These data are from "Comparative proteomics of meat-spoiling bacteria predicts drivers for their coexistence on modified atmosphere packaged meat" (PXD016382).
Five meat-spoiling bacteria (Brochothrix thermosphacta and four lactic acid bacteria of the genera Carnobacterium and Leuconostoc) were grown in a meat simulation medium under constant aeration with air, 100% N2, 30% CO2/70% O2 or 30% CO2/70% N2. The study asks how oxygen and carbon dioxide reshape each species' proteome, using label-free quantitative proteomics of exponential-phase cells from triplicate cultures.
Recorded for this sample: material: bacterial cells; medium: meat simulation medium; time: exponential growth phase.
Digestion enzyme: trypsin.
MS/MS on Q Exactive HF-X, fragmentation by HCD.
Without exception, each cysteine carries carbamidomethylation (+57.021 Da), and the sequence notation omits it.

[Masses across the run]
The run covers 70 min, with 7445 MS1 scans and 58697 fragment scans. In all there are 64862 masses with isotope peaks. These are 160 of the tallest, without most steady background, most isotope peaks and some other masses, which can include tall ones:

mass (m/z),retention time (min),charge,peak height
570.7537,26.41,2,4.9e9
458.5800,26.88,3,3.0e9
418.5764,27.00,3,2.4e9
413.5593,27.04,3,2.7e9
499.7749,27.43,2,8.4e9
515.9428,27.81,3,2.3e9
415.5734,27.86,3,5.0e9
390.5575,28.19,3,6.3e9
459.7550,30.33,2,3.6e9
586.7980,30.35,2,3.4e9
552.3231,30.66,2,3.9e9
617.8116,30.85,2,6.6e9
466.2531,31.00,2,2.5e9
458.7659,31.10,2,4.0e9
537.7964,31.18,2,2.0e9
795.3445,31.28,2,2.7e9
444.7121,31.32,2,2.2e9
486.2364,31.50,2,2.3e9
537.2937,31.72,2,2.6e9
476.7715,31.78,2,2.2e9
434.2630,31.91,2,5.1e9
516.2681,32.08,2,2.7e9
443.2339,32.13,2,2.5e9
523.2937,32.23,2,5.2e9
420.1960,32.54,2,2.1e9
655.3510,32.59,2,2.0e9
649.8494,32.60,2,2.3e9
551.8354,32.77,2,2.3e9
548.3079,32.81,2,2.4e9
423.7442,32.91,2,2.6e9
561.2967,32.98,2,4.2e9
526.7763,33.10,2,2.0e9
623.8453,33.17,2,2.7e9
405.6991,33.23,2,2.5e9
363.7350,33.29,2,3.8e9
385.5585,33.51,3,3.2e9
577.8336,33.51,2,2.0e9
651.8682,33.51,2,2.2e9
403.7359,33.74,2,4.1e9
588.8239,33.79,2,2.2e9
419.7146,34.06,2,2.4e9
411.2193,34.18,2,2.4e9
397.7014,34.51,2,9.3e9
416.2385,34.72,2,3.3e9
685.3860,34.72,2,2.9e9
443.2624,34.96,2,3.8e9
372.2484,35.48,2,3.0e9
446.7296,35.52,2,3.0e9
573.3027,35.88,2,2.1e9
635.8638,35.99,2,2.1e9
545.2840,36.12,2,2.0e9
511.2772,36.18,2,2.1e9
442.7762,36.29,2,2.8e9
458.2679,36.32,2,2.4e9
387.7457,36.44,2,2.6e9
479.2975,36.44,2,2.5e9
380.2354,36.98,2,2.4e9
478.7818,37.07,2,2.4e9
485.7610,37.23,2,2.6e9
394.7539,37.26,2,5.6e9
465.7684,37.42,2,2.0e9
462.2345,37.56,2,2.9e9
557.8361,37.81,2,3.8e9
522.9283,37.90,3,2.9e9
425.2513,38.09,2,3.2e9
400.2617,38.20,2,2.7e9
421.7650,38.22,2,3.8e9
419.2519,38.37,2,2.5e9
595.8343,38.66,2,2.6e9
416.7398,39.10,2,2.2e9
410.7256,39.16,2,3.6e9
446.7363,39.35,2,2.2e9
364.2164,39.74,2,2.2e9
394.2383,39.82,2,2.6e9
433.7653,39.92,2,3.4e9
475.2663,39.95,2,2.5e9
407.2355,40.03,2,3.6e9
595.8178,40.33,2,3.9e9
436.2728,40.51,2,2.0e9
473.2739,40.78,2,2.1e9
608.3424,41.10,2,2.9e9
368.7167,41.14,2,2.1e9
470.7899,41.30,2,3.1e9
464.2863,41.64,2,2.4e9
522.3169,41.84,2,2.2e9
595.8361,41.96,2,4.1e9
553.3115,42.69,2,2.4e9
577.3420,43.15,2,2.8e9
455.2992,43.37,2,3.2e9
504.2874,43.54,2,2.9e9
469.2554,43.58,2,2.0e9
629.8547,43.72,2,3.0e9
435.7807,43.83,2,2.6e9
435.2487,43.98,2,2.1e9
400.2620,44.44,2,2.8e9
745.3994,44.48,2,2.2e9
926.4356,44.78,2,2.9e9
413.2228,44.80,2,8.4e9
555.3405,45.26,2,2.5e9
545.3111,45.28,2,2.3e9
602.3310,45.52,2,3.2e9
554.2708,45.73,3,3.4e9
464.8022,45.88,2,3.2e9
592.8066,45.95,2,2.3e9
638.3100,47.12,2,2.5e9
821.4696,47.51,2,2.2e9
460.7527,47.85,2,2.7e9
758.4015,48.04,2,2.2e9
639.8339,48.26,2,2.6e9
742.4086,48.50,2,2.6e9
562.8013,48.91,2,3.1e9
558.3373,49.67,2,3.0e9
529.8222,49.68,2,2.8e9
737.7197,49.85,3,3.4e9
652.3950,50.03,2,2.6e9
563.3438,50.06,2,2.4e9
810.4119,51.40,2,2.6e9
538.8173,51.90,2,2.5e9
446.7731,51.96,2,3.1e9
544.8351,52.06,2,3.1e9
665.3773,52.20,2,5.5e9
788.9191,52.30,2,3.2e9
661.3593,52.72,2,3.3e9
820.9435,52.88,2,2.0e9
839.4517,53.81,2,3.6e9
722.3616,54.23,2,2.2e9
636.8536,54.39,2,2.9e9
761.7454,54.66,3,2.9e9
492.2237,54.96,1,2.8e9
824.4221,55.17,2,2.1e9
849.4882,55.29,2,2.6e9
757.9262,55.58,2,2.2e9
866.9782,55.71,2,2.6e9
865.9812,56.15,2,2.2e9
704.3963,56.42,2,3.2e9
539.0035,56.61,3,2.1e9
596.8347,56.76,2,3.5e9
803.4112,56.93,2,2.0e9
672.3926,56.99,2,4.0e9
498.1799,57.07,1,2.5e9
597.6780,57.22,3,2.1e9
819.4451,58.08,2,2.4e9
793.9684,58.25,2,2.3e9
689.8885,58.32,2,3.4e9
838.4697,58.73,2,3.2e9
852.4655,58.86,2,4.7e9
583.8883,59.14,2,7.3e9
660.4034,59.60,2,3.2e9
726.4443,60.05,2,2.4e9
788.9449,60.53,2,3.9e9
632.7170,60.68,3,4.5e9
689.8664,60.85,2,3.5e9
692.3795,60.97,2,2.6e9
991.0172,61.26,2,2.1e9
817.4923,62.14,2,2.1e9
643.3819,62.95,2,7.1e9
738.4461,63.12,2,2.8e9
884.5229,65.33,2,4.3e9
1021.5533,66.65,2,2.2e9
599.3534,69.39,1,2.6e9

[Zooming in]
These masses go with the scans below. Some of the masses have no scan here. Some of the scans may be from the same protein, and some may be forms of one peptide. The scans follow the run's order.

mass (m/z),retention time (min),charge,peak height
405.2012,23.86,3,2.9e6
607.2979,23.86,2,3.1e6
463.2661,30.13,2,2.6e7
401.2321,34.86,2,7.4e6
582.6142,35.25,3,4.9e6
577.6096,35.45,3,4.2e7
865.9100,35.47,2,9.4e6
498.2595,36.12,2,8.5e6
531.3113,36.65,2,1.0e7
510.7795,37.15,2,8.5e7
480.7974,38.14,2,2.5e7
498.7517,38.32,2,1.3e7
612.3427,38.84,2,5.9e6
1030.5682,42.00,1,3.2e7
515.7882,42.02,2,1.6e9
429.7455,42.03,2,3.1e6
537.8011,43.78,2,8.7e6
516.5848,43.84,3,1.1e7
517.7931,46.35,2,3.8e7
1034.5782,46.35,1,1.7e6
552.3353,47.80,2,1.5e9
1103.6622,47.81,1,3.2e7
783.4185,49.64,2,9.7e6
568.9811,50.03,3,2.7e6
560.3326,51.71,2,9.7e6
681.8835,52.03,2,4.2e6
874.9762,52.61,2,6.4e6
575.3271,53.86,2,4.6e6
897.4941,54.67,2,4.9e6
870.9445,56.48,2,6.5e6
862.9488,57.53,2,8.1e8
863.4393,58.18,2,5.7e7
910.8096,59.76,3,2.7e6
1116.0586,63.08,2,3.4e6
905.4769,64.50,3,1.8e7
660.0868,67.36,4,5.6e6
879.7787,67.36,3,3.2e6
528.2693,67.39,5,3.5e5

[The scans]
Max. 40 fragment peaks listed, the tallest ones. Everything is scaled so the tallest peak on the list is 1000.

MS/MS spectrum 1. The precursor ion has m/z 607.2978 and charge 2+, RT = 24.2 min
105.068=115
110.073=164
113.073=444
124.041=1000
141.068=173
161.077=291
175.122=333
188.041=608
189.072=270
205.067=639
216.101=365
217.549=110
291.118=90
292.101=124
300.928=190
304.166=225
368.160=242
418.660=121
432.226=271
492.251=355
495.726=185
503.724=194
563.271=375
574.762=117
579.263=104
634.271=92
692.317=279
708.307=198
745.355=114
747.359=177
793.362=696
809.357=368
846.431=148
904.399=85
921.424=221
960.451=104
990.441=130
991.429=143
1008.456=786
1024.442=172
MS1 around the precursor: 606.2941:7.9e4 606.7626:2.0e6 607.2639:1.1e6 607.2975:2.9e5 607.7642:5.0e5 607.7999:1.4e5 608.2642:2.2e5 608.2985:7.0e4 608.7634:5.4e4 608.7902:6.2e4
Best hit: TEHVIEDQDK
Estimated confidence: 90%
Explained peaks: imm. H at 110.073 | b3 at 368.160 | y8^2+ at 492.251 | y5 at 634.271 | y6 at 747.359 | y7 at 846.431
Probable second peptide in the scan: GM[+15.9949]SQTEMQER (2+, m/z 606.76): y1 at 175.122 | b2 at 205.067 | b3 at 292.101 | y2 at 304.166 | y3 at 432.226 | y6 at 793.362 | y7 at 921.424 | y8 at 1008.456

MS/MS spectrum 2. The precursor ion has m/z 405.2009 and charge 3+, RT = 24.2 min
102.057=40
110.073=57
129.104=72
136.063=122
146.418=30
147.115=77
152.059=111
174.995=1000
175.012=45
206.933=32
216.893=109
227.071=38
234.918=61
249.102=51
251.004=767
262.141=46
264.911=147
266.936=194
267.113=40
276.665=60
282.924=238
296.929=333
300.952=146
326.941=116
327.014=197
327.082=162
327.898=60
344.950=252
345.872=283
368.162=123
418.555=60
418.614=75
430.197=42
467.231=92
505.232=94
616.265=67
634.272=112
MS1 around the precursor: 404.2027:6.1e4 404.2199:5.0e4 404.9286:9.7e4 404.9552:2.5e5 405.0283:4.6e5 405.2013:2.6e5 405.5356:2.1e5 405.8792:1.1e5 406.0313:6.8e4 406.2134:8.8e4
Best hit: TEHVIEDQDK
Estimated confidence: 90%
Explained peaks: imm. E at 102.057 | imm. H at 110.073 | y1-H2O at 129.104 | y1 at 147.115 | y2 at 262.141 | b3 at 368.162 | b4 at 467.231 | y4 at 505.232 | y5-H2O at 616.265 | y5 at 634.272

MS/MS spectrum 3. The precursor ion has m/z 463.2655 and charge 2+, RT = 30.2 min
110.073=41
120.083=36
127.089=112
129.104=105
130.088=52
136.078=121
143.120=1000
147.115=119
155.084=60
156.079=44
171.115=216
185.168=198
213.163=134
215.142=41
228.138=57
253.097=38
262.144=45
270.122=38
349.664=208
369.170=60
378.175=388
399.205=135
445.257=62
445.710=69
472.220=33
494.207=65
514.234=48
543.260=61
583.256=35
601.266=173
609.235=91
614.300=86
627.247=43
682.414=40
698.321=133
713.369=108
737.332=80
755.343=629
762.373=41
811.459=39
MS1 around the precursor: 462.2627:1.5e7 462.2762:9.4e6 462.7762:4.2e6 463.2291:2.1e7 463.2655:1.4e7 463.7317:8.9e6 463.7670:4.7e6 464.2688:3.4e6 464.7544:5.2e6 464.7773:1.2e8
Best hit: VIVAATTGGH
Estimated confidence: 90%
Explained peaks: imm. H at 110.073 | y1 at 156.079 | a2 at 185.168 | b2 at 213.163 | y3 at 270.122 | y5 at 472.220 | y6 at 543.260 | y7 at 614.300 | y8 at 713.369

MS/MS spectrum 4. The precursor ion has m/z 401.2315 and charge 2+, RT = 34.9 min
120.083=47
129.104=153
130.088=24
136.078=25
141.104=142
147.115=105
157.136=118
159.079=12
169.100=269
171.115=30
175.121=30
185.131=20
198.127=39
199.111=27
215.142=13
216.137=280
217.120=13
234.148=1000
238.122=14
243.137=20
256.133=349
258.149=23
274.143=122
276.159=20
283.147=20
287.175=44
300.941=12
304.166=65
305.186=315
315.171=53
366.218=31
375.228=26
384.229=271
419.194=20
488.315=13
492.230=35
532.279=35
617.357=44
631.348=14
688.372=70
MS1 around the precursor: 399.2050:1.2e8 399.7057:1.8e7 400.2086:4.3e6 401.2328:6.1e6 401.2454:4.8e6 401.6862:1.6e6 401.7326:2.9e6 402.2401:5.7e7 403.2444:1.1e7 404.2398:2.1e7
Best hit: LGVIDER
Estimated confidence: 90%
Explained peaks: b2 at 171.115 | y1 at 175.121 | y2 at 304.166 | y3 at 419.194 | y4 at 532.279 | y5 at 631.348 | y6 at 688.372

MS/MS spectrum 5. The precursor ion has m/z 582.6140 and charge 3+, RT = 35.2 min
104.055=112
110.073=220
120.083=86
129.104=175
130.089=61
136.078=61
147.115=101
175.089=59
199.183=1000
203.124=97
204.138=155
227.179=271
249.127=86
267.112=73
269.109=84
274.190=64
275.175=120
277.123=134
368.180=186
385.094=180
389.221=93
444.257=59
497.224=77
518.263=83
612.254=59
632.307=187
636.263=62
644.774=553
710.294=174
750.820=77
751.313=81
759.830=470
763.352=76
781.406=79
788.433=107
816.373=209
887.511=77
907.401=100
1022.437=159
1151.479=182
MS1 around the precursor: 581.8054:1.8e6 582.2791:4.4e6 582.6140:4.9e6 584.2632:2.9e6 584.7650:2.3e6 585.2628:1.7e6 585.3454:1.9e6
Best hit: no confident match

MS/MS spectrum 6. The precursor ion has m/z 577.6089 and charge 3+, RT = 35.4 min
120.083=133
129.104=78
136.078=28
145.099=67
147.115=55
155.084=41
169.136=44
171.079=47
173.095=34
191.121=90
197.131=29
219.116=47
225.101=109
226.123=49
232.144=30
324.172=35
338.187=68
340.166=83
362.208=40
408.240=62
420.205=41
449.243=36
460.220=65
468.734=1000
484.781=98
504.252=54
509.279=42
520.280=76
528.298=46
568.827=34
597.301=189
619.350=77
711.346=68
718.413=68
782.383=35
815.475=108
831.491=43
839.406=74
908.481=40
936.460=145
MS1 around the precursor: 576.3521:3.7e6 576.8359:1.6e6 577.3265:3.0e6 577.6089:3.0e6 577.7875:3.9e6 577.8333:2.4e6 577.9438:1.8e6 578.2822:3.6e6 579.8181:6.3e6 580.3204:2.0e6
Best hit: TAEKEESEGNFFGGTK
Estimated confidence: 90%
Explained peaks: imm. F at 120.083 | a2 at 145.099 | y1 at 147.115 | b2-H2O at 155.084 | b2 at 173.095 | y4 at 362.208 | y5 at 509.279

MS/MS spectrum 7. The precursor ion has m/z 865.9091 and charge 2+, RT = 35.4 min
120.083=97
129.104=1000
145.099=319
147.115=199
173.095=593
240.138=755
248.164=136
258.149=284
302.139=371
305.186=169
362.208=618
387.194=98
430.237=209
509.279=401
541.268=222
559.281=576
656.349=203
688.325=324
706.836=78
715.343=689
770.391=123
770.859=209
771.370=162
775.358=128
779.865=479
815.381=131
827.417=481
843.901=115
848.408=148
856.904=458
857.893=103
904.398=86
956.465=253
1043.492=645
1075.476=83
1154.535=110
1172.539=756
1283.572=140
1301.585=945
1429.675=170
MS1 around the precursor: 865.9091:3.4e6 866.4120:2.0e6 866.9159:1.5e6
Same neutral mass as scan 6, at another charge and at about the same time. The peaks in common include that scan's b2, y1, y4 and y5.
Best hit: TAEKEESEGNFFGGTK
Estimated confidence: 99%
Explained peaks: imm. F at 120.083 | y1-H2O at 129.104 | a2 at 145.099 | y1 at 147.115 | b2 at 173.095 | internal EK-H2O at 240.138 | y2 at 248.164 | internal EK at 258.149 | b3 at 302.139 | y3 at 305.186 | y4 at 362.208 | internal EKE at 387.194 | b4 at 430.237 | y5 at 509.279 | b5-H2O at 541.268 | b5 at 559.281 | y6 at 656.349 | b6 at 688.325 | y13-NH3^2+ at 706.836 | y13^2+ at 715.343 | y7 at 770.391 | y14-H2O^2+ at 770.859 | b7 at 775.358 | y14^2+ at 779.865 | y15^2+ at 815.381 | y8 at 827.417 | p-H2O^2+ at 856.904 | b8 at 904.398 | y9 at 956.465 | y10 at 1043.492 | b10 at 1075.476 | y11-H2O at 1154.535 | y11 at 1172.539 | y12-H2O at 1283.572 | y12 at 1301.585 | y13 at 1429.675

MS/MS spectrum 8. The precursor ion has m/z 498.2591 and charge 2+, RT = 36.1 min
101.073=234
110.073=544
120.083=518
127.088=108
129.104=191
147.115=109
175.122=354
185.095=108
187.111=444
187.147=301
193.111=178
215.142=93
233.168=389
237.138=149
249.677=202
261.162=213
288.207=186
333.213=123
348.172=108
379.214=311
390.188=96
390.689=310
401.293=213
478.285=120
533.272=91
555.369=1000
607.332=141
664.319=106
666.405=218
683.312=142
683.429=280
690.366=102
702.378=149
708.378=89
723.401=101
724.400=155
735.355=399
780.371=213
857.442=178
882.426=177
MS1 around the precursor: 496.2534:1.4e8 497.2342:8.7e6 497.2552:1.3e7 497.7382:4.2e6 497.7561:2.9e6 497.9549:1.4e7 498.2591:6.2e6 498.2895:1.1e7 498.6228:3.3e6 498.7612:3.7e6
Best hit: IFAMNGTNK
Estimated confidence: 99%
Explained peaks: imm. F at 120.083 | y1-H2O at 129.104 | y1 at 147.115 | a2 at 233.168 | b2 at 261.162 | y5 at 533.272 | y6 at 664.319 | b7 at 735.355 | y8 at 882.426
Probable second peptide in the scan: IQHVETTQGPLLR (3+, m/z 497.96): y1 at 175.122 | y2 at 288.207 | b3 at 379.214 | y3 at 401.293 | b4 at 478.285 | y5 at 555.369 | b5 at 607.332 | y6 at 683.429 | b6 at 708.378

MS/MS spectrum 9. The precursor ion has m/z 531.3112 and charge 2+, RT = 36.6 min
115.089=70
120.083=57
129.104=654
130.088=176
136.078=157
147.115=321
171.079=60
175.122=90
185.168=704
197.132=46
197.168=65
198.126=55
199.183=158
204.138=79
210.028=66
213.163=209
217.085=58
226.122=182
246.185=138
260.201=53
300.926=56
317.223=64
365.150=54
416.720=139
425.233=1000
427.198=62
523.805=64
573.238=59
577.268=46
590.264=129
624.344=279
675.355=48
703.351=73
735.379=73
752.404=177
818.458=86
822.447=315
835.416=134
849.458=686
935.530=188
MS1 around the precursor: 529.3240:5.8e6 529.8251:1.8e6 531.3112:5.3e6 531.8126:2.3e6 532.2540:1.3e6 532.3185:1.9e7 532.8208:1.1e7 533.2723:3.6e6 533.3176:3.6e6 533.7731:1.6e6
Best hit: IVPQSNYLK
Estimated confidence: 99%
Explained peaks: y1-H2O at 129.104 | y1-NH3 at 130.088 | imm. Y at 136.078 | y1 at 147.115 | a2 at 185.168 | internal VP at 197.132 | internal PQ-CO at 198.126 | b2 at 213.163 | internal PQ at 226.122 | y2 at 260.201 | internal SNY at 365.150 | y7-NH3^2+ at 416.720 | y7^2+ at 425.233 | internal PQSN at 427.198 | internal PQSNY at 590.264 | y5 at 624.344 | internal PQSNYL at 703.351 | y6-NH3 at 735.379 | y6 at 752.404 | y7 at 849.458

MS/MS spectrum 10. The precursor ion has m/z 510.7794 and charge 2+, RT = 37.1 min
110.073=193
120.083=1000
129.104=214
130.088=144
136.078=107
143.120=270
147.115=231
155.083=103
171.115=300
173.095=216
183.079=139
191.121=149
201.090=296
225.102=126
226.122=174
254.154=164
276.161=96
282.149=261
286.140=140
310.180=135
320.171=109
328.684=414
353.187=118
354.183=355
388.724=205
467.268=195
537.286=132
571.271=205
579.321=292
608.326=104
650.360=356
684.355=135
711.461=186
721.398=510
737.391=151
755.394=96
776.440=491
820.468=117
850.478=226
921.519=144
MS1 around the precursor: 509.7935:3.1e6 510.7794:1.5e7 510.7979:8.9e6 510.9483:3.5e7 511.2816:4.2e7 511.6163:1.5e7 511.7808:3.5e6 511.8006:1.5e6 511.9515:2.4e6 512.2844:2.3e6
Best hit: EAVAAGFVEK
Estimated confidence: 99%
Explained peaks: imm. F at 120.083 | y1-H2O at 129.104 | y1-NH3 at 130.088 | internal AV-CO at 143.120 | y1 at 147.115 | internal AV at 171.115 | a2 at 173.095 | b2-H2O at 183.079 | b2 at 201.090 | y2 at 276.161 | b3-H2O at 282.149 | b4-H2O at 353.187 | y5 at 579.321 | y6 at 650.360 | y7 at 721.398 | y8 at 820.468

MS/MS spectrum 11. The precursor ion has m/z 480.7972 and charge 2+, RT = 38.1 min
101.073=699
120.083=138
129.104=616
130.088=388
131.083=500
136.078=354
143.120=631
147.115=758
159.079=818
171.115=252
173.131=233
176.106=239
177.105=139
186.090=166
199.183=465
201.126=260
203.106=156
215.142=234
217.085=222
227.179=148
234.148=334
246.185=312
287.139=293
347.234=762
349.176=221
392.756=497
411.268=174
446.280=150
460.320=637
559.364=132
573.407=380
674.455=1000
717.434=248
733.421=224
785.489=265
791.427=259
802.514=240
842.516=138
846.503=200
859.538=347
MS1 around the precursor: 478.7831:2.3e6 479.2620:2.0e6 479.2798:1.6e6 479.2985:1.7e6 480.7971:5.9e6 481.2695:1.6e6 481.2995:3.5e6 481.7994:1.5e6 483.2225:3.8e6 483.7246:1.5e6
Best hit: TGQTILTVK
Estimated confidence: 99%
Explained peaks: imm. Q at 101.073 | y1-H2O at 129.104 | y1-NH3 at 130.088 | a2 at 131.083 | y1 at 147.115 | b2 at 159.079 | internal TV-CO at 173.131 | internal GQ at 186.090 | internal IL-CO at 199.183 | internal TV at 201.126 | internal TI at 215.142 | internal IL at 227.179 | y2 at 246.185 | b3 at 287.139 | y3 at 347.234 | y7-H2O^2+ at 392.756 | y4 at 460.320 | y5 at 573.407 | y6 at 674.455 | y7-NH3 at 785.489 | y7 at 802.514 | y8-NH3 at 842.516 | y8 at 859.538

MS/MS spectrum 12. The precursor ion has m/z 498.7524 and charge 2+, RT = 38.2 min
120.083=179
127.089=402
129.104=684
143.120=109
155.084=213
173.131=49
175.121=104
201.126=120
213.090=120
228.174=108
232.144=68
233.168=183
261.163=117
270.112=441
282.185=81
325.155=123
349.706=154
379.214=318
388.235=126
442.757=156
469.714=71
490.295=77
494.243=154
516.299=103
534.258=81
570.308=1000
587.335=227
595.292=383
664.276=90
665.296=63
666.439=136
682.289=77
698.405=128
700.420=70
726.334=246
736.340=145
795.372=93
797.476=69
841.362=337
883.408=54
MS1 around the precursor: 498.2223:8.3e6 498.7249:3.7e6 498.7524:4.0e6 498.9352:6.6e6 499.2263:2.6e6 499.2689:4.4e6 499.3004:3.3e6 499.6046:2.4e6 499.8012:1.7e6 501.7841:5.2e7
Best hit: IFAMNGTN[+0.9840]K
Estimated confidence: 45%
Other candidates: IFAMN[+0.9840]GTNK, 40%
Same sequence; the site is what is uncertain.
Explained peaks, taking the likeliest candidate: imm. F at 120.083 | y1-H2O at 129.104 | a2 at 233.168 | b2 at 261.163 | y5 at 534.258 | y6 at 665.296 | y7 at 736.340 | y8 at 883.408

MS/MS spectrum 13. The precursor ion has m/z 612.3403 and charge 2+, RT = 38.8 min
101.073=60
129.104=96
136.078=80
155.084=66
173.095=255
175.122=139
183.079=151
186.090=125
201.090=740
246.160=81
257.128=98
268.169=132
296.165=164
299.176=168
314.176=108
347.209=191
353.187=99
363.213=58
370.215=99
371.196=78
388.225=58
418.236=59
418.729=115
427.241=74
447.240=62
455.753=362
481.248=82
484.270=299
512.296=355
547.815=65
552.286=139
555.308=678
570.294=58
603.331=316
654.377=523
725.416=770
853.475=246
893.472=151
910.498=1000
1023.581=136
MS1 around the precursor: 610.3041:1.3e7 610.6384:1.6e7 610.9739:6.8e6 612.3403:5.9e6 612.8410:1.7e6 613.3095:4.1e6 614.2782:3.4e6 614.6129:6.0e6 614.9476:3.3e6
Best hit: EAIGQAVAHTAR
Estimated confidence: 99%
Explained peaks: imm. Q at 101.073 | a2 at 173.095 | y1 at 175.122 | b2-H2O at 183.079 | internal GQ at 186.090 | b2 at 201.090 | y2 at 246.160 | internal GQA at 257.128 | b3-H2O at 296.165 | internal IGQ at 299.176 | b3 at 314.176 | y3 at 347.209 | b4-H2O at 353.187 | y7^2+ at 363.213 | internal AIGQ at 370.215 | b4 at 371.196 | y8-H2O^2+ at 418.236 | y8-NH3^2+ at 418.729 | y8^2+ at 427.241 | y9-NH3^2+ at 447.240 | y9^2+ at 455.753 | b5-H2O at 481.248 | y4 at 484.270 | y10^2+ at 512.296 | y11^2+ at 547.815 | b6-H2O at 552.286 | y5 at 555.308 | b6 at 570.294 | p-H2O^2+ at 603.331 | y6 at 654.377 | y7 at 725.416 | y8 at 853.475 | y9-NH3 at 893.472 | y9 at 910.498 | y10 at 1023.581

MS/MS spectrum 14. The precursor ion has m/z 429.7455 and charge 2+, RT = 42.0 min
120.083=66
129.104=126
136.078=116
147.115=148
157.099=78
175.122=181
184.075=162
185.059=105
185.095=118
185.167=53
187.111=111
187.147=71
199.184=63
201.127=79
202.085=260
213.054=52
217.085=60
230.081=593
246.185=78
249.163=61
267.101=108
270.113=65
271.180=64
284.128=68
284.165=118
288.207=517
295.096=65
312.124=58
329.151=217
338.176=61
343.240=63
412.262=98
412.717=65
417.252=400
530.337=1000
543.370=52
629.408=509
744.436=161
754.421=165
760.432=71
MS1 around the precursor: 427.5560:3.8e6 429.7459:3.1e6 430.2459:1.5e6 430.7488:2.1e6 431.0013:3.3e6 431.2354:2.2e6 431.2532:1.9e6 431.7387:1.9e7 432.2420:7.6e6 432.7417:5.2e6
Best hit: NDVLEIR
Estimated confidence: 99%
Explained peaks: y1 at 175.122 | a2 at 202.085 | b2-NH3 at 213.054 | b2 at 230.081 | y2-NH3 at 271.180 | y2 at 288.207 | b3-NH3 at 312.124 | b3 at 329.151 | y3 at 417.252 | y4 at 530.337 | y5 at 629.408 | y6 at 744.436

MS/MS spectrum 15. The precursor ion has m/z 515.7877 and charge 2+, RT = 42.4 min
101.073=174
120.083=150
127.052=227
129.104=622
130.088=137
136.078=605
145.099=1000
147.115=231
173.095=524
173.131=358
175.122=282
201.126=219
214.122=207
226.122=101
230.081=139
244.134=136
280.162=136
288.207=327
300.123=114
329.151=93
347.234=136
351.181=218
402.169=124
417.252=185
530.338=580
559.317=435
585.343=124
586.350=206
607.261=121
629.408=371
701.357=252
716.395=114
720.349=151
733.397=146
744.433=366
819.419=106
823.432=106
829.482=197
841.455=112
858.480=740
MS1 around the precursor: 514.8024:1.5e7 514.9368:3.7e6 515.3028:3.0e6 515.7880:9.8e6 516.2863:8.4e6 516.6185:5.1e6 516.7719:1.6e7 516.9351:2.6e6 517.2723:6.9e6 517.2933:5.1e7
Against scan 14, the neutral mass is about 172.08 Da heavier. The two peak together, so the shorter may have broken off the longer in the ion source. Shared peaks include scan 14's y1, y2, y3, y4, y5 and y6. Shifted by that mass: scan 14's b2 to 402.169 (b4 here).
Best hit: TANDVLEIR
Estimated confidence: 99%
Explained peaks: a2 at 145.099 | b2 at 173.095 | y1 at 175.122 | internal ND at 230.081 | y2 at 288.207 | internal NDV at 329.151 | b4 at 402.169 | y3 at 417.252 | y4 at 530.338 | y5 at 629.408 | y6 at 744.433 | y7-NH3 at 841.455 | y7 at 858.480

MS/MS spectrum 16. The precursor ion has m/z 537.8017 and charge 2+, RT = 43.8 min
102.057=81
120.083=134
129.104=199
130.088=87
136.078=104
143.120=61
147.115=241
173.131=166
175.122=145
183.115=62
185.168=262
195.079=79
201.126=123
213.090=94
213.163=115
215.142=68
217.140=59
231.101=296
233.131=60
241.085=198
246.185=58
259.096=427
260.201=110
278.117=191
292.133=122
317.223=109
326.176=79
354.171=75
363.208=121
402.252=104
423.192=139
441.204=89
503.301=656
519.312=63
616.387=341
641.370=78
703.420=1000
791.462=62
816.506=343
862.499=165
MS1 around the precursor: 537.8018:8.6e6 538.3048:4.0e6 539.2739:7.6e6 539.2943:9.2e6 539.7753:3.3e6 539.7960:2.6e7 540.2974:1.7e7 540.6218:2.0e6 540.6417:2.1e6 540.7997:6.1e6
Best hit: EEISITNIR
Estimated confidence: 99%
Explained peaks: a1 at 102.057 | internal IS-CO at 173.131 | y1 at 175.122 | internal IS-H2O at 183.115 | internal IS at 201.126 | internal IT at 215.142 | a2 at 231.101 | b2-H2O at 241.085 | b2 at 259.096 | b3-H2O at 354.171 | y3 at 402.252 | b4-H2O at 441.204 | y4 at 503.301 | y5 at 616.387 | y6 at 703.420 | y7 at 816.506

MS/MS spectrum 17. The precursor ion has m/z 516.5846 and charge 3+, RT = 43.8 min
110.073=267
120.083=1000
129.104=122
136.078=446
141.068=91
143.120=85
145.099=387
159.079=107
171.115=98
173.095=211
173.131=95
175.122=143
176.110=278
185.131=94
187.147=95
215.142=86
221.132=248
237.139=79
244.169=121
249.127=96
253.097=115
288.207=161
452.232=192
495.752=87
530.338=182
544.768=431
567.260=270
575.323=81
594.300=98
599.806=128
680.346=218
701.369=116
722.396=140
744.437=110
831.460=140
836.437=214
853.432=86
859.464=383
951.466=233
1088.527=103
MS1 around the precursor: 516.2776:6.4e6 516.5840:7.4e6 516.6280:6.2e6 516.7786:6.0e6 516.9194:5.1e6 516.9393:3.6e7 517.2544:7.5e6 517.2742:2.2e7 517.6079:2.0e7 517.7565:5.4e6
Best hit: GEYPTYAHSFFTK
Estimated confidence: 60%
Explained peaks: imm. H at 110.073 | imm. F at 120.083 | imm. Y at 136.078 | a2 at 159.079 | y10^2+ at 599.806

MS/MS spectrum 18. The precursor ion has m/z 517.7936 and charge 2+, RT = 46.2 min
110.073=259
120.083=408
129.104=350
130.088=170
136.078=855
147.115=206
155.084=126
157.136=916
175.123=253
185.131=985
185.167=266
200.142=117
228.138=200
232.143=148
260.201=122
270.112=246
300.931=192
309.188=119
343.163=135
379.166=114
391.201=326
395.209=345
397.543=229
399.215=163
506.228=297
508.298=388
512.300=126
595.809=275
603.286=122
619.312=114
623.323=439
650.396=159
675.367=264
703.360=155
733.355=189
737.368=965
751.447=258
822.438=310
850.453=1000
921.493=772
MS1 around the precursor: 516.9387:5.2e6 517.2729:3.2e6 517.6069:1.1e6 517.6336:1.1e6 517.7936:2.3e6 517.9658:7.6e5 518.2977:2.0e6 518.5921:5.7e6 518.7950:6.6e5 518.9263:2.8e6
Best hit: IALNDLYGR
Estimated confidence: 99%
Explained peaks: imm. Y at 136.078 | a2 at 157.136 | y1 at 175.123 | b2 at 185.131 | internal LN-CO at 200.142 | internal LN at 228.138 | y2 at 232.143 | internal LND at 343.163 | y3 at 395.209 | internal NDLY at 506.228 | y4 at 508.298 | y5 at 623.323 | y6 at 737.368 | y7 at 850.453 | y8 at 921.493

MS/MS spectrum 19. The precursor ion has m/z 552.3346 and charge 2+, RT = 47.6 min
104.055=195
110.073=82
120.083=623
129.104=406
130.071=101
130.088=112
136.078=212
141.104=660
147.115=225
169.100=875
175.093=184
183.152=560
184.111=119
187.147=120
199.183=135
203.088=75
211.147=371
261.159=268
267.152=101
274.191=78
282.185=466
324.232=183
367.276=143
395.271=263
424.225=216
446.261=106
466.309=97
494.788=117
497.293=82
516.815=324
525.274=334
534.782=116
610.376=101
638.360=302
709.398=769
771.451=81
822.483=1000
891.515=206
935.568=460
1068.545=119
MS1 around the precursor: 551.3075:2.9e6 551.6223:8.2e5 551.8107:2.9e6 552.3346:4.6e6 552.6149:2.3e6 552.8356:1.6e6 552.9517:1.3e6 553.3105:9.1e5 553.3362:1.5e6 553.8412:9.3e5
Best hit: APILALTYNK
Estimated confidence: 99%
Explained peaks: y1-H2O at 129.104 | y1-NH3 at 130.088 | imm. Y at 136.078 | a2 at 141.104 | y1 at 147.115 | b2 at 169.100 | internal PI-CO at 183.152 | internal PI at 211.147 | y2 at 261.159 | b3 at 282.185 | internal PIL at 324.232 | a4 at 367.276 | b4 at 395.271 | y3 at 424.225 | b5 at 466.309 | y9^2+ at 516.815 | y4 at 525.274 | y5 at 638.360 | y6 at 709.398 | y7 at 822.483 | y8 at 935.568

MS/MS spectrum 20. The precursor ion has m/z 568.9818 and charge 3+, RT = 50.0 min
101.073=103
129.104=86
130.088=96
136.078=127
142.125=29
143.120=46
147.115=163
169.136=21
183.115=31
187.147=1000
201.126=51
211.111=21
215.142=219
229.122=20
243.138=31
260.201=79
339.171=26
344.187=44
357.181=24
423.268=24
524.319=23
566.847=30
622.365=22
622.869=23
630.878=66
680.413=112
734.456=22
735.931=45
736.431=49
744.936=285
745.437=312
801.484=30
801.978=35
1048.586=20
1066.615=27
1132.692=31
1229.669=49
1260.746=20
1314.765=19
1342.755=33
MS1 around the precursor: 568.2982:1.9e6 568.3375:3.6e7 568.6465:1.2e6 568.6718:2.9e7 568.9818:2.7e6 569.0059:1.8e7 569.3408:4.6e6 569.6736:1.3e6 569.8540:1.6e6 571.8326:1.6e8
Best hit: no confident match

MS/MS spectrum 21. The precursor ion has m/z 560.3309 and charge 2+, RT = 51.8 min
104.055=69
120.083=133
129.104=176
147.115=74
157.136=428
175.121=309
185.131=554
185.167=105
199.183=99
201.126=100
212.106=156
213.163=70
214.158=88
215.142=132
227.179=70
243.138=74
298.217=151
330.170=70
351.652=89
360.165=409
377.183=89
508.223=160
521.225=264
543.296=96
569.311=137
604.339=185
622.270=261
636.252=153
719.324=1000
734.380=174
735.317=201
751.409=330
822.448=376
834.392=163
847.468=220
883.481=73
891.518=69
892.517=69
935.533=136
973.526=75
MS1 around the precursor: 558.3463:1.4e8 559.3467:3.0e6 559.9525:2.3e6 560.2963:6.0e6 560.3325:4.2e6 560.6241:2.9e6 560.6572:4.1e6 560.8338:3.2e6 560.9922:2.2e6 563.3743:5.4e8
Best hit: LAIAFGTDIAK
Estimated confidence: 99%
Explained peaks: imm. F at 120.083 | y1-H2O at 129.104 | y1 at 147.115 | a2 at 157.136 | b2 at 185.131 | y2-NH3 at 201.126 | b3 at 298.217 | internal TDI at 330.170 | y6 at 604.339 | y7-NH3 at 734.380 | y7 at 751.409 | y8 at 822.448 | y9 at 935.533

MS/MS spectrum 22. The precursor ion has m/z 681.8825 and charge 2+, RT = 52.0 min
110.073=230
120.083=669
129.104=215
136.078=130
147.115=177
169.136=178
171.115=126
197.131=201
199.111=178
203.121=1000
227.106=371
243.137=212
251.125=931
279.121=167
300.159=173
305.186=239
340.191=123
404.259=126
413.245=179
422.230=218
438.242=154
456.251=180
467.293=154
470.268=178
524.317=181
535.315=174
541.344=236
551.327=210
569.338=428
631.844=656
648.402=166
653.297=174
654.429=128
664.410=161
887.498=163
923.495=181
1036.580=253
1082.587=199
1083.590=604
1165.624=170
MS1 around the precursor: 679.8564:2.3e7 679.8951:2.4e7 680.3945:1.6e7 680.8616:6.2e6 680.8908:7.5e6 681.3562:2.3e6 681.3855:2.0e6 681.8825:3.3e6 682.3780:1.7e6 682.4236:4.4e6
Best hit: VPELENYLVGTK picked at isotope +1
Estimated confidence: 99%
Explained peaks: y1-H2O at 129.104 | imm. Y at 136.078 | y1 at 147.115 | a2 at 169.136 | b2 at 197.131 | y3 at 305.186 | internal PEL at 340.191 | y4 at 404.259 | y11^2+ at 631.844 | y8 at 923.495 | y9 at 1036.580 | y10 at 1165.624

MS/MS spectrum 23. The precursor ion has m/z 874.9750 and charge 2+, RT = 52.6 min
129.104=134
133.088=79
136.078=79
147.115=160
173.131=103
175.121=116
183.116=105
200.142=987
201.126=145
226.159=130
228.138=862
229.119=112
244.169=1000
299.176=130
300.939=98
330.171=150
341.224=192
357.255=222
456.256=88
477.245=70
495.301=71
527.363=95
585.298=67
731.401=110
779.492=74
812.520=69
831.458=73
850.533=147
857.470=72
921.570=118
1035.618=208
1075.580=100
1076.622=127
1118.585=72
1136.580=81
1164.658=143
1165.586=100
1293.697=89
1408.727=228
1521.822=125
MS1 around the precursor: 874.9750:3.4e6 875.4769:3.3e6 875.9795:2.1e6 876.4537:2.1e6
Best hit: NILDEENAAH[+15.9949]VGIIPK
Estimated confidence: 75%
Explained peaks: y1-H2O at 129.104 | y1 at 147.115 | a2 at 200.142 | y2-H2O at 226.159 | b2 at 228.138 | y2 at 244.169 | b3 at 341.224 | y3 at 357.255 | b4 at 456.256 | y5 at 527.363 | b5 at 585.298 | y7 at 779.492 | y8 at 850.533 | y9 at 921.570 | y10 at 1035.618 | y11 at 1164.658 | y12 at 1293.697 | y13 at 1408.727 | y14 at 1521.822

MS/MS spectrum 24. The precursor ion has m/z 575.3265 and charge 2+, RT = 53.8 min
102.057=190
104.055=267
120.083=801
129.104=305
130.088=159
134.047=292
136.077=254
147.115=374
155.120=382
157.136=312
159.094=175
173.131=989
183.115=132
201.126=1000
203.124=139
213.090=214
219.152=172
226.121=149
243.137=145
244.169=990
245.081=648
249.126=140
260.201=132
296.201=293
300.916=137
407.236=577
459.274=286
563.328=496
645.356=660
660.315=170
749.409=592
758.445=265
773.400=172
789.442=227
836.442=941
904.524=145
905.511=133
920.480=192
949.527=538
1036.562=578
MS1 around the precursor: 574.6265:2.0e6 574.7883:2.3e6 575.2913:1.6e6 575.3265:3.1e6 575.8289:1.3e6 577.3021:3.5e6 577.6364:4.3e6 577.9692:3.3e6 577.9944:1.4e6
Best hit: LSLSWGVYPK
Estimated confidence: 99%
Explained peaks: y1-H2O at 129.104 | y1-NH3 at 130.088 | imm. Y at 136.077 | y1 at 147.115 | imm. W at 159.094 | a2 at 173.131 | b2-H2O at 183.115 | b2 at 201.126 | y2 at 244.169 | b3-H2O at 296.201 | y3 at 407.236 | y5 at 563.328 | y6 at 749.409 | y7 at 836.442 | y8 at 949.527 | y9 at 1036.562

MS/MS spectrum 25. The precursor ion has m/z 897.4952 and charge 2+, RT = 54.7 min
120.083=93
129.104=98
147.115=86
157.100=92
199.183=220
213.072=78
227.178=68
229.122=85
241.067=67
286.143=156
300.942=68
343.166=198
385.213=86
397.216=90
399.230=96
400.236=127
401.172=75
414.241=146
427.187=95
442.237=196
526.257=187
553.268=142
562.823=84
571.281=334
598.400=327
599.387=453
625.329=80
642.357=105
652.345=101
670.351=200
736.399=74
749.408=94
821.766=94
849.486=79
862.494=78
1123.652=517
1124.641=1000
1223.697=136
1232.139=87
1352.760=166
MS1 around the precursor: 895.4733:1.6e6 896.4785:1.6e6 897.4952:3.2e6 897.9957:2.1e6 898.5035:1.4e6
Best hit: GDLGVEVPAEEVPIIQ[+0.9840]K
Estimated confidence: 85%
Explained peaks: y1-H2O at 129.104 | y1 at 147.115 | internal GV at 157.100 | internal II-CO at 199.183 | internal II at 227.178 | internal DL at 229.122 | b3 at 286.143 | b4 at 343.166 | internal DLGV at 385.213 | internal EVPA at 397.216 | internal LGVE at 399.230 | a5 at 414.241 | internal PAEE at 427.187 | b5 at 442.237 | internal PAEEV at 526.257 | b6-H2O at 553.268 | y10^2+ at 562.823 | b6 at 571.281 | y5 at 599.387 | a7 at 642.357 | b7-H2O at 652.345 | b7 at 670.351 | y10 at 1124.641 | y11 at 1223.697 | y12 at 1352.760

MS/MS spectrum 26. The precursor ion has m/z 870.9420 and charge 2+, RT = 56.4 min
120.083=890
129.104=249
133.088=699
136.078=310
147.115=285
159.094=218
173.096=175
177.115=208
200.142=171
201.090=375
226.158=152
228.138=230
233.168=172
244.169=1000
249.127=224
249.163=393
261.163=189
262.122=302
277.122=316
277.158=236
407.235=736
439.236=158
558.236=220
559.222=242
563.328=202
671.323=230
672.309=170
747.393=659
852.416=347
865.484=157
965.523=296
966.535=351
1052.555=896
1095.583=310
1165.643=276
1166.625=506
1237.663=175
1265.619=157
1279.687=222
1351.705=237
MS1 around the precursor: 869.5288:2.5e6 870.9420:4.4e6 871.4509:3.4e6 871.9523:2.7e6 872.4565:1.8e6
Against scan 24, this peptide measures about 591.23 Da heavier. Recurring here: that scan's y1, y2, y3 and y5.
Best hit: EAFNNLSLSW[+15.9949]GVYPK
Estimated confidence: 70%
Explained peaks: imm. F at 120.083 | y1-H2O at 129.104 | imm. Y at 136.078 | y1 at 147.115 | imm. W at 159.094 | a2 at 173.096 | internal NL-CO at 200.142 | b2 at 201.090 | y2-H2O at 226.158 | internal NL at 228.138 | y2 at 244.169 | internal FN at 262.122 | y3 at 407.235 | b5-H2O at 558.236 | b5-NH3 at 559.222 | y5 at 563.328 | b6-H2O at 671.323 | b6-NH3 at 672.309 | y8 at 965.523 | y8 isotope at 966.535 | y9 at 1052.555 | y10 at 1165.643 | y11 at 1279.687

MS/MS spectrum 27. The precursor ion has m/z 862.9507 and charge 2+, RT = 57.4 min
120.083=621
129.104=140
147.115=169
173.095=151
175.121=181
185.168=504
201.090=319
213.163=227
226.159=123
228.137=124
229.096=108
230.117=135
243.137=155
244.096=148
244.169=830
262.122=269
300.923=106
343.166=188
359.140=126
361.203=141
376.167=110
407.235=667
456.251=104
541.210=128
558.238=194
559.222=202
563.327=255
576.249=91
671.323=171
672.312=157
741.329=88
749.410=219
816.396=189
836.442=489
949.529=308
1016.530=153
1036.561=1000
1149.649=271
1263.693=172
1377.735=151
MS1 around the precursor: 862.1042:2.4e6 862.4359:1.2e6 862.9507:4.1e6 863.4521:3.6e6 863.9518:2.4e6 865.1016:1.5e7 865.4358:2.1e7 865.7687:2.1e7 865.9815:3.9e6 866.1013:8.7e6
Compared with scan 24, this peptide measures about 575.25 Da heavier. Shared peaks include scan 24's y1, y2, y3, y5, y6, y7, y8 and y9.
Best hit: EAFNNLSLSWGVYPK
Estimated confidence: 99%
Explained peaks: imm. F at 120.083 | y1-H2O at 129.104 | y1 at 147.115 | a2 at 173.095 | b2 at 201.090 | y2-H2O at 226.159 | internal NL at 228.137 | internal NN at 229.096 | y2 at 244.169 | internal FN at 262.122 | internal FNN at 376.167 | y3 at 407.235 | b5-H2O at 558.238 | b5-NH3 at 559.222 | y5 at 563.327 | b5 at 576.249 | b6-H2O at 671.323 | b6-NH3 at 672.312 | y6 at 749.410 | y7 at 836.442 | y8 at 949.529 | y9 at 1036.561 | y10 at 1149.649 | y11 at 1263.693 | y12 at 1377.735

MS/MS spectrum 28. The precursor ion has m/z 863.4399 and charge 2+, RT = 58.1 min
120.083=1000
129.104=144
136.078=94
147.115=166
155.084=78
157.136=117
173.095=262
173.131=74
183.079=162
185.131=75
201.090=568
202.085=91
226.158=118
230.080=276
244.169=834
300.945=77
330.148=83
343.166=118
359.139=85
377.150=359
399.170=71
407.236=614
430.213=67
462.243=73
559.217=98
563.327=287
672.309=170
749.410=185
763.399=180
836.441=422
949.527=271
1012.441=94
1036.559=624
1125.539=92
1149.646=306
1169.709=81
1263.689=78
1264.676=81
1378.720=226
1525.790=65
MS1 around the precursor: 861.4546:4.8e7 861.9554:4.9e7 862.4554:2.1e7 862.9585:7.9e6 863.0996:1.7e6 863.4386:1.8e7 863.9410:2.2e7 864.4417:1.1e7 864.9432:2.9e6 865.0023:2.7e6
Compared with scan 27, the neutral mass is about 0.98 Da heavier. The peaks in common include that scan's y3, y5, y6, y7, y8, y9, y10 and y11. Shifted by that mass: that scan's y12 to 1378.720.
Best hit: EAFN[+0.9840]NLSLSWGVYPK
Estimated confidence: 60%
Other candidates: EAFNN[+0.9840]LSLSWGVYPK, 35%
Same sequence; the site is what is uncertain.
Explained peaks, taking the likeliest candidate: imm. F at 120.083 | y1-H2O at 129.104 | imm. Y at 136.078 | y1 at 147.115 | a2 at 173.095 | b2-H2O at 183.079 | b2 at 201.090 | internal N[+0.9840]N-CO at 202.085 | y2-H2O at 226.158 | internal N[+0.9840]N at 230.080 | y2 at 244.169 | b3-H2O at 330.148 | internal N[+0.9840]NL at 343.166 | internal FN[+0.9840]N at 377.150 | y3 at 407.236 | internal SWGV at 430.213 | b5-H2O at 559.217 | y5 at 563.327 | b6-H2O at 672.309 | y6 at 749.410 | y13^2+ at 763.399 | y7 at 836.441 | y8 at 949.527 | y9 at 1036.559 | y10 at 1149.646 | y11 at 1263.689 | y12 at 1378.720 | y13 at 1525.790

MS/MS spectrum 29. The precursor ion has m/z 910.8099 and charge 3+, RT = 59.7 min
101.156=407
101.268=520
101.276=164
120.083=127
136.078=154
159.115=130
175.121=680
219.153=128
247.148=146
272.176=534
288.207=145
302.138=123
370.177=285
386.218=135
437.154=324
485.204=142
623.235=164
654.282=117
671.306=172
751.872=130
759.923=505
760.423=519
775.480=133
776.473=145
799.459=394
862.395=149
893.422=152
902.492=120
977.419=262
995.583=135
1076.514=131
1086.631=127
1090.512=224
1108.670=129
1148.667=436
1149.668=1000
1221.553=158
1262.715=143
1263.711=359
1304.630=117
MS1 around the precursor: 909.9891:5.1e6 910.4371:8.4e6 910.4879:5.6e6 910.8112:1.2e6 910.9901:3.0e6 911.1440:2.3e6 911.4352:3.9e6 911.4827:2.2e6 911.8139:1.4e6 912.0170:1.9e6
Best hit: KCNLLGLPVITATQMLDSM[+15.9949]QNNPR
Estimated confidence: 90%
Explained peaks: y1 at 175.121 | y2 at 272.176 | y3 at 386.218 | b7 at 799.459 | y7 at 862.395 | y8 at 977.419 | b9 at 995.583 | y9 at 1090.512 | b10 at 1108.670 | y10 at 1221.553

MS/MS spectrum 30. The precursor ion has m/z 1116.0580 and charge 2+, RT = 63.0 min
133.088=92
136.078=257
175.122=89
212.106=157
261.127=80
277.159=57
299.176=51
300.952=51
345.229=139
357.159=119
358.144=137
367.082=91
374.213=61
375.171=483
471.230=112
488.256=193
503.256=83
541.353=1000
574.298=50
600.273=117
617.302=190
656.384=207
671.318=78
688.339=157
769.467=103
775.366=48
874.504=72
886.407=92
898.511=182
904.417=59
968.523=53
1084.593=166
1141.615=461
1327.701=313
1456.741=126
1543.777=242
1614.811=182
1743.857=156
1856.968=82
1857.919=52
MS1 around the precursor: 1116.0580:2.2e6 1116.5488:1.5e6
Best hit: NPYLEASEWGWEIDPVGLR
Estimated confidence: 99%
Explained peaks: imm. Y at 136.078 | y1 at 175.122 | b2 at 212.106 | internal PY at 261.127 | internal YL at 277.159 | y3 at 345.229 | b3-H2O at 357.159 | b3-NH3 at 358.144 | internal PYL at 374.213 | b3 at 375.171 | b4-NH3 at 471.230 | b4 at 488.256 | internal PYLE at 503.256 | y5 at 541.353 | internal PYLEA at 574.298 | b5-NH3 at 600.273 | b5 at 617.302 | y6 at 656.384 | b6-NH3 at 671.318 | b6 at 688.339 | y7 at 769.467 | b7 at 775.366 | b8-H2O at 886.407 | y8 at 898.511 | b8 at 904.417 | y9 at 1084.593 | y10 at 1141.615 | y11 at 1327.701 | y12 at 1456.741 | y13 at 1543.777 | y14 at 1614.811 | y15 at 1743.857

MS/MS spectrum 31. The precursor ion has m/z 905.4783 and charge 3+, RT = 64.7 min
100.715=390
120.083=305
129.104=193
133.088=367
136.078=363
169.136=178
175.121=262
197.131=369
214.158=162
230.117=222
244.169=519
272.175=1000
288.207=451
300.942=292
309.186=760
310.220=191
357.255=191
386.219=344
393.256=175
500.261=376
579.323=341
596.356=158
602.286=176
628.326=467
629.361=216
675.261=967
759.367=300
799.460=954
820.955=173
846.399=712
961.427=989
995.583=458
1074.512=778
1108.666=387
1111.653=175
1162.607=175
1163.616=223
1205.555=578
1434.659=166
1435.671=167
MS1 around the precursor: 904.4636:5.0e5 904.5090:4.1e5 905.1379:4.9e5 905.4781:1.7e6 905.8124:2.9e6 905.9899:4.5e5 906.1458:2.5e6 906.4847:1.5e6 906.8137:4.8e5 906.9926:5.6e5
Compared with scan 29, this peptide measures about 15.99 Da lighter. The peaks in common include scan 29's b7, b9, b10, y1, y2 and y3. Moved by the same mass: that scan's y7 to 846.399, y8 to 961.427, y9 to 1074.512, y10 to 1205.555.
Best hit: KCNLLGLPVITATQMLDSMQNNPR
Estimated confidence: 99%
Explained peaks: internal PV-CO at 169.136 | y1 at 175.121 | internal PV at 197.131 | internal TQ at 230.117 | y2 at 272.175 | y3 at 386.219 | y4 at 500.261 | b11-H2O^2+ at 596.356 | y5 at 628.326 | y6 at 759.367 | b7 at 799.460 | b15^2+ at 820.955 | y7 at 846.399 | y8 at 961.427 | b9 at 995.583 | y9 at 1074.512 | b10 at 1108.666 | y10 at 1205.555 | y12 at 1434.659 | y12 isotope at 1435.671

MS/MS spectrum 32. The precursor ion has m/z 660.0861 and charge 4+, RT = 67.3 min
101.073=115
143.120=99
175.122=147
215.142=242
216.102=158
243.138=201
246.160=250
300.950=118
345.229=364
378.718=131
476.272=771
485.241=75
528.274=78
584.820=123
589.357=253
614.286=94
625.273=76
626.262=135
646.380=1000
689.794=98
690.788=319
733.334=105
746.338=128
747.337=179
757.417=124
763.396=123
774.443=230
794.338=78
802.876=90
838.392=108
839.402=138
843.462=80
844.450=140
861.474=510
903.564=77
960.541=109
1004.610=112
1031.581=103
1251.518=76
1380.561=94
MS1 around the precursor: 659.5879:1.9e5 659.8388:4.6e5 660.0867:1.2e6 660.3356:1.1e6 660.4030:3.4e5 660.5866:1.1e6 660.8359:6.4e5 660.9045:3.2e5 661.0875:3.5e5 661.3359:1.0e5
Best hit: IENQEGVDNIDEILAVSQGLMVAR + an aluminium ion in place of three protons (+23.958 Da) (site open)
Estimated confidence: 90%
Explained peaks: imm. Q at 101.073 | y1 at 175.122 | a2 at 215.142 | internal SQ at 216.102 | b2 at 243.138 | y2 at 246.160 | y3 at 345.229 | y4 at 476.272 | b4 at 485.241 | y5 at 589.357 | b5 at 614.286 | y6 at 646.380 | y7-NH3 at 757.417 | y14^2+ at 763.396 | y7 at 774.443 | y8-H2O at 843.462 | y8-NH3 at 844.450 | y8 at 861.474 | y9 at 960.541 | y10 at 1031.581 | b11 at 1251.518 | b12 at 1380.561

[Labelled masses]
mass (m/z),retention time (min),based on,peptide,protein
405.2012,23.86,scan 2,TEHVIEDQDK,pyk
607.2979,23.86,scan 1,TEHVIEDQDK,pyk
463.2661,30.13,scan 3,VIVAATTGGH,pyk
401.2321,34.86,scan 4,LGVIDER,Prephenate dehydrogenase (A0A1D2LAR4)
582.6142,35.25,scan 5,unlabelled,-
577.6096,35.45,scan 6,TAEKEESEGNFFGGTK,Glycoside hydrolase family 1 protein (A0A291C192)
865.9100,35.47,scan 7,TAEKEESEGNFFGGTK,Glycoside hydrolase family 1 protein (A0A291C192)
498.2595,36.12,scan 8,IFAMNGTNK,MmcQ/YjbR family DNA-binding protein (A0A1D2K3R9)
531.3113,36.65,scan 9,IVPQSNYLK,SAM-dependent methyltransferase (A0A1D2LX68)
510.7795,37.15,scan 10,EAVAAGFVEK,pyk
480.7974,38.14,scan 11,TGQTILTVK,MmcQ/YjbR family DNA-binding protein (A0A1D2K3R9)
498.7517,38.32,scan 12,IFAMNGTN[+0.9840]K (site uncertain),MmcQ/YjbR family DNA-binding protein (A0A1D2K3R9)
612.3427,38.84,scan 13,EAIGQAVAHTAR,pyk
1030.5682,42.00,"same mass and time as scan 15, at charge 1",TANDVLEIR,pyk
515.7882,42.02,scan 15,TANDVLEIR,pyk
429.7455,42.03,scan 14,NDVLEIR,pyk
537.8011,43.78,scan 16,EEISITNIR,Prephenate dehydrogenase (A0A1D2LAR4)
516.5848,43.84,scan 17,GEYPTYAHSFFTK (uncertain),"Glycoside hydrolase family 1 protein (A0A291C192), if the peptide is right"
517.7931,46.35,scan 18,IALNDLYGR,Glycoside hydrolase family 1 protein (A0A291C192)
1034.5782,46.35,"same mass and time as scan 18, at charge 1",IALNDLYGR,Glycoside hydrolase family 1 protein (A0A291C192)
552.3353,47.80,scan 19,APILALTYNK,pyk
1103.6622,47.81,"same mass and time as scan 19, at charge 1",APILALTYNK,pyk
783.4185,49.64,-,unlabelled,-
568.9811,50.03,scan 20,unlabelled,-
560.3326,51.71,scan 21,LAIAFGTDIAK,SAM-dependent methyltransferase (A0A1D2LX68)
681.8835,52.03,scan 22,VPELENYLVGTK picked at isotope +1,Prephenate dehydrogenase (A0A1D2LAR4)
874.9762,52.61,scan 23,NILDEENAAH[+15.9949]VGIIPK (uncertain),"pyk, if the peptide is right"
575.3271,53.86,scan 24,LSLSWGVYPK,pyk
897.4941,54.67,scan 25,GDLGVEVPAEEVPIIQ[+0.9840]K,pyk
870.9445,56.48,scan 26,EAFNNLSLSW[+15.9949]GVYPK (uncertain),"pyk, if the peptide is right"
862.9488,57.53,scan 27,EAFNNLSLSWGVYPK,pyk
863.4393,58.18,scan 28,EAFN[+0.9840]NLSLSWGVYPK (site uncertain),pyk
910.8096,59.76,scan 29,KCNLLGLPVITATQMLDSM[+15.9949]QNNPR,pyk
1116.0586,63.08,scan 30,NPYLEASEWGWEIDPVGLR,Glycoside hydrolase family 1 protein (A0A291C192)
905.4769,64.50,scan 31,KCNLLGLPVITATQMLDSMQNNPR,pyk
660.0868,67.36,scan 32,"IENQEGVDNIDEILAVSQGLMVAR, carrying an aluminium ion in place of three protons (+23.958 Da) at an undetermined site",pyk
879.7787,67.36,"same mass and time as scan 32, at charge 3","IENQEGVDNIDEILAVSQGLMVAR, carrying an aluminium ion in place of three protons (+23.958 Da) at an undetermined site",pyk
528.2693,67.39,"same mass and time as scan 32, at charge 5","IENQEGVDNIDEILAVSQGLMVAR and an aluminium ion in place of three protons (+23.958 Da), position not fixed by the fragments",pyk

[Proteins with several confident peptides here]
- Scans 1, 2, 3, 10, 13, 14, 15, 19, 24, 25, 27, 28, 29, 31 and 32: 12 peptides of Pyruvate kinase (pyk, A0A1D2LXA8). These scans cover residues 197-205, 222-262, 267-290, 336-345, 358-369, 375-384, 396-420 and 438-447 of its 474 residues. Scans 23 and 26 may belong here too.
- Scans 4, 16 and 22: 3 peptides of Prephenate dehydrogenase (CNY62_09865, A0A1D2LAR4). These scans cover residues 46-52, 157-168 and 319-327 of its 368 residues.
- Scans 6, 7, 18 and 30: 3 peptides of Glycoside hydrolase family 1 protein (CNY62_04770, A0A291C192). These scans cover residues 320-363 of its 476 residues. Scan 17 may belong here too.
- Scans 8, 11 and 12: 2 peptides of MmcQ/YjbR family DNA-binding protein (CNY62_05000, A0A1D2K3R9). These scans cover residues 37-54 of its 122 residues.
- Scans 9 and 21: 2 peptides of SAM-dependent methyltransferase (CNY62_08120, A0A1D2LX68). These scans cover residues 122-132 and 190-198 of its 285 residues.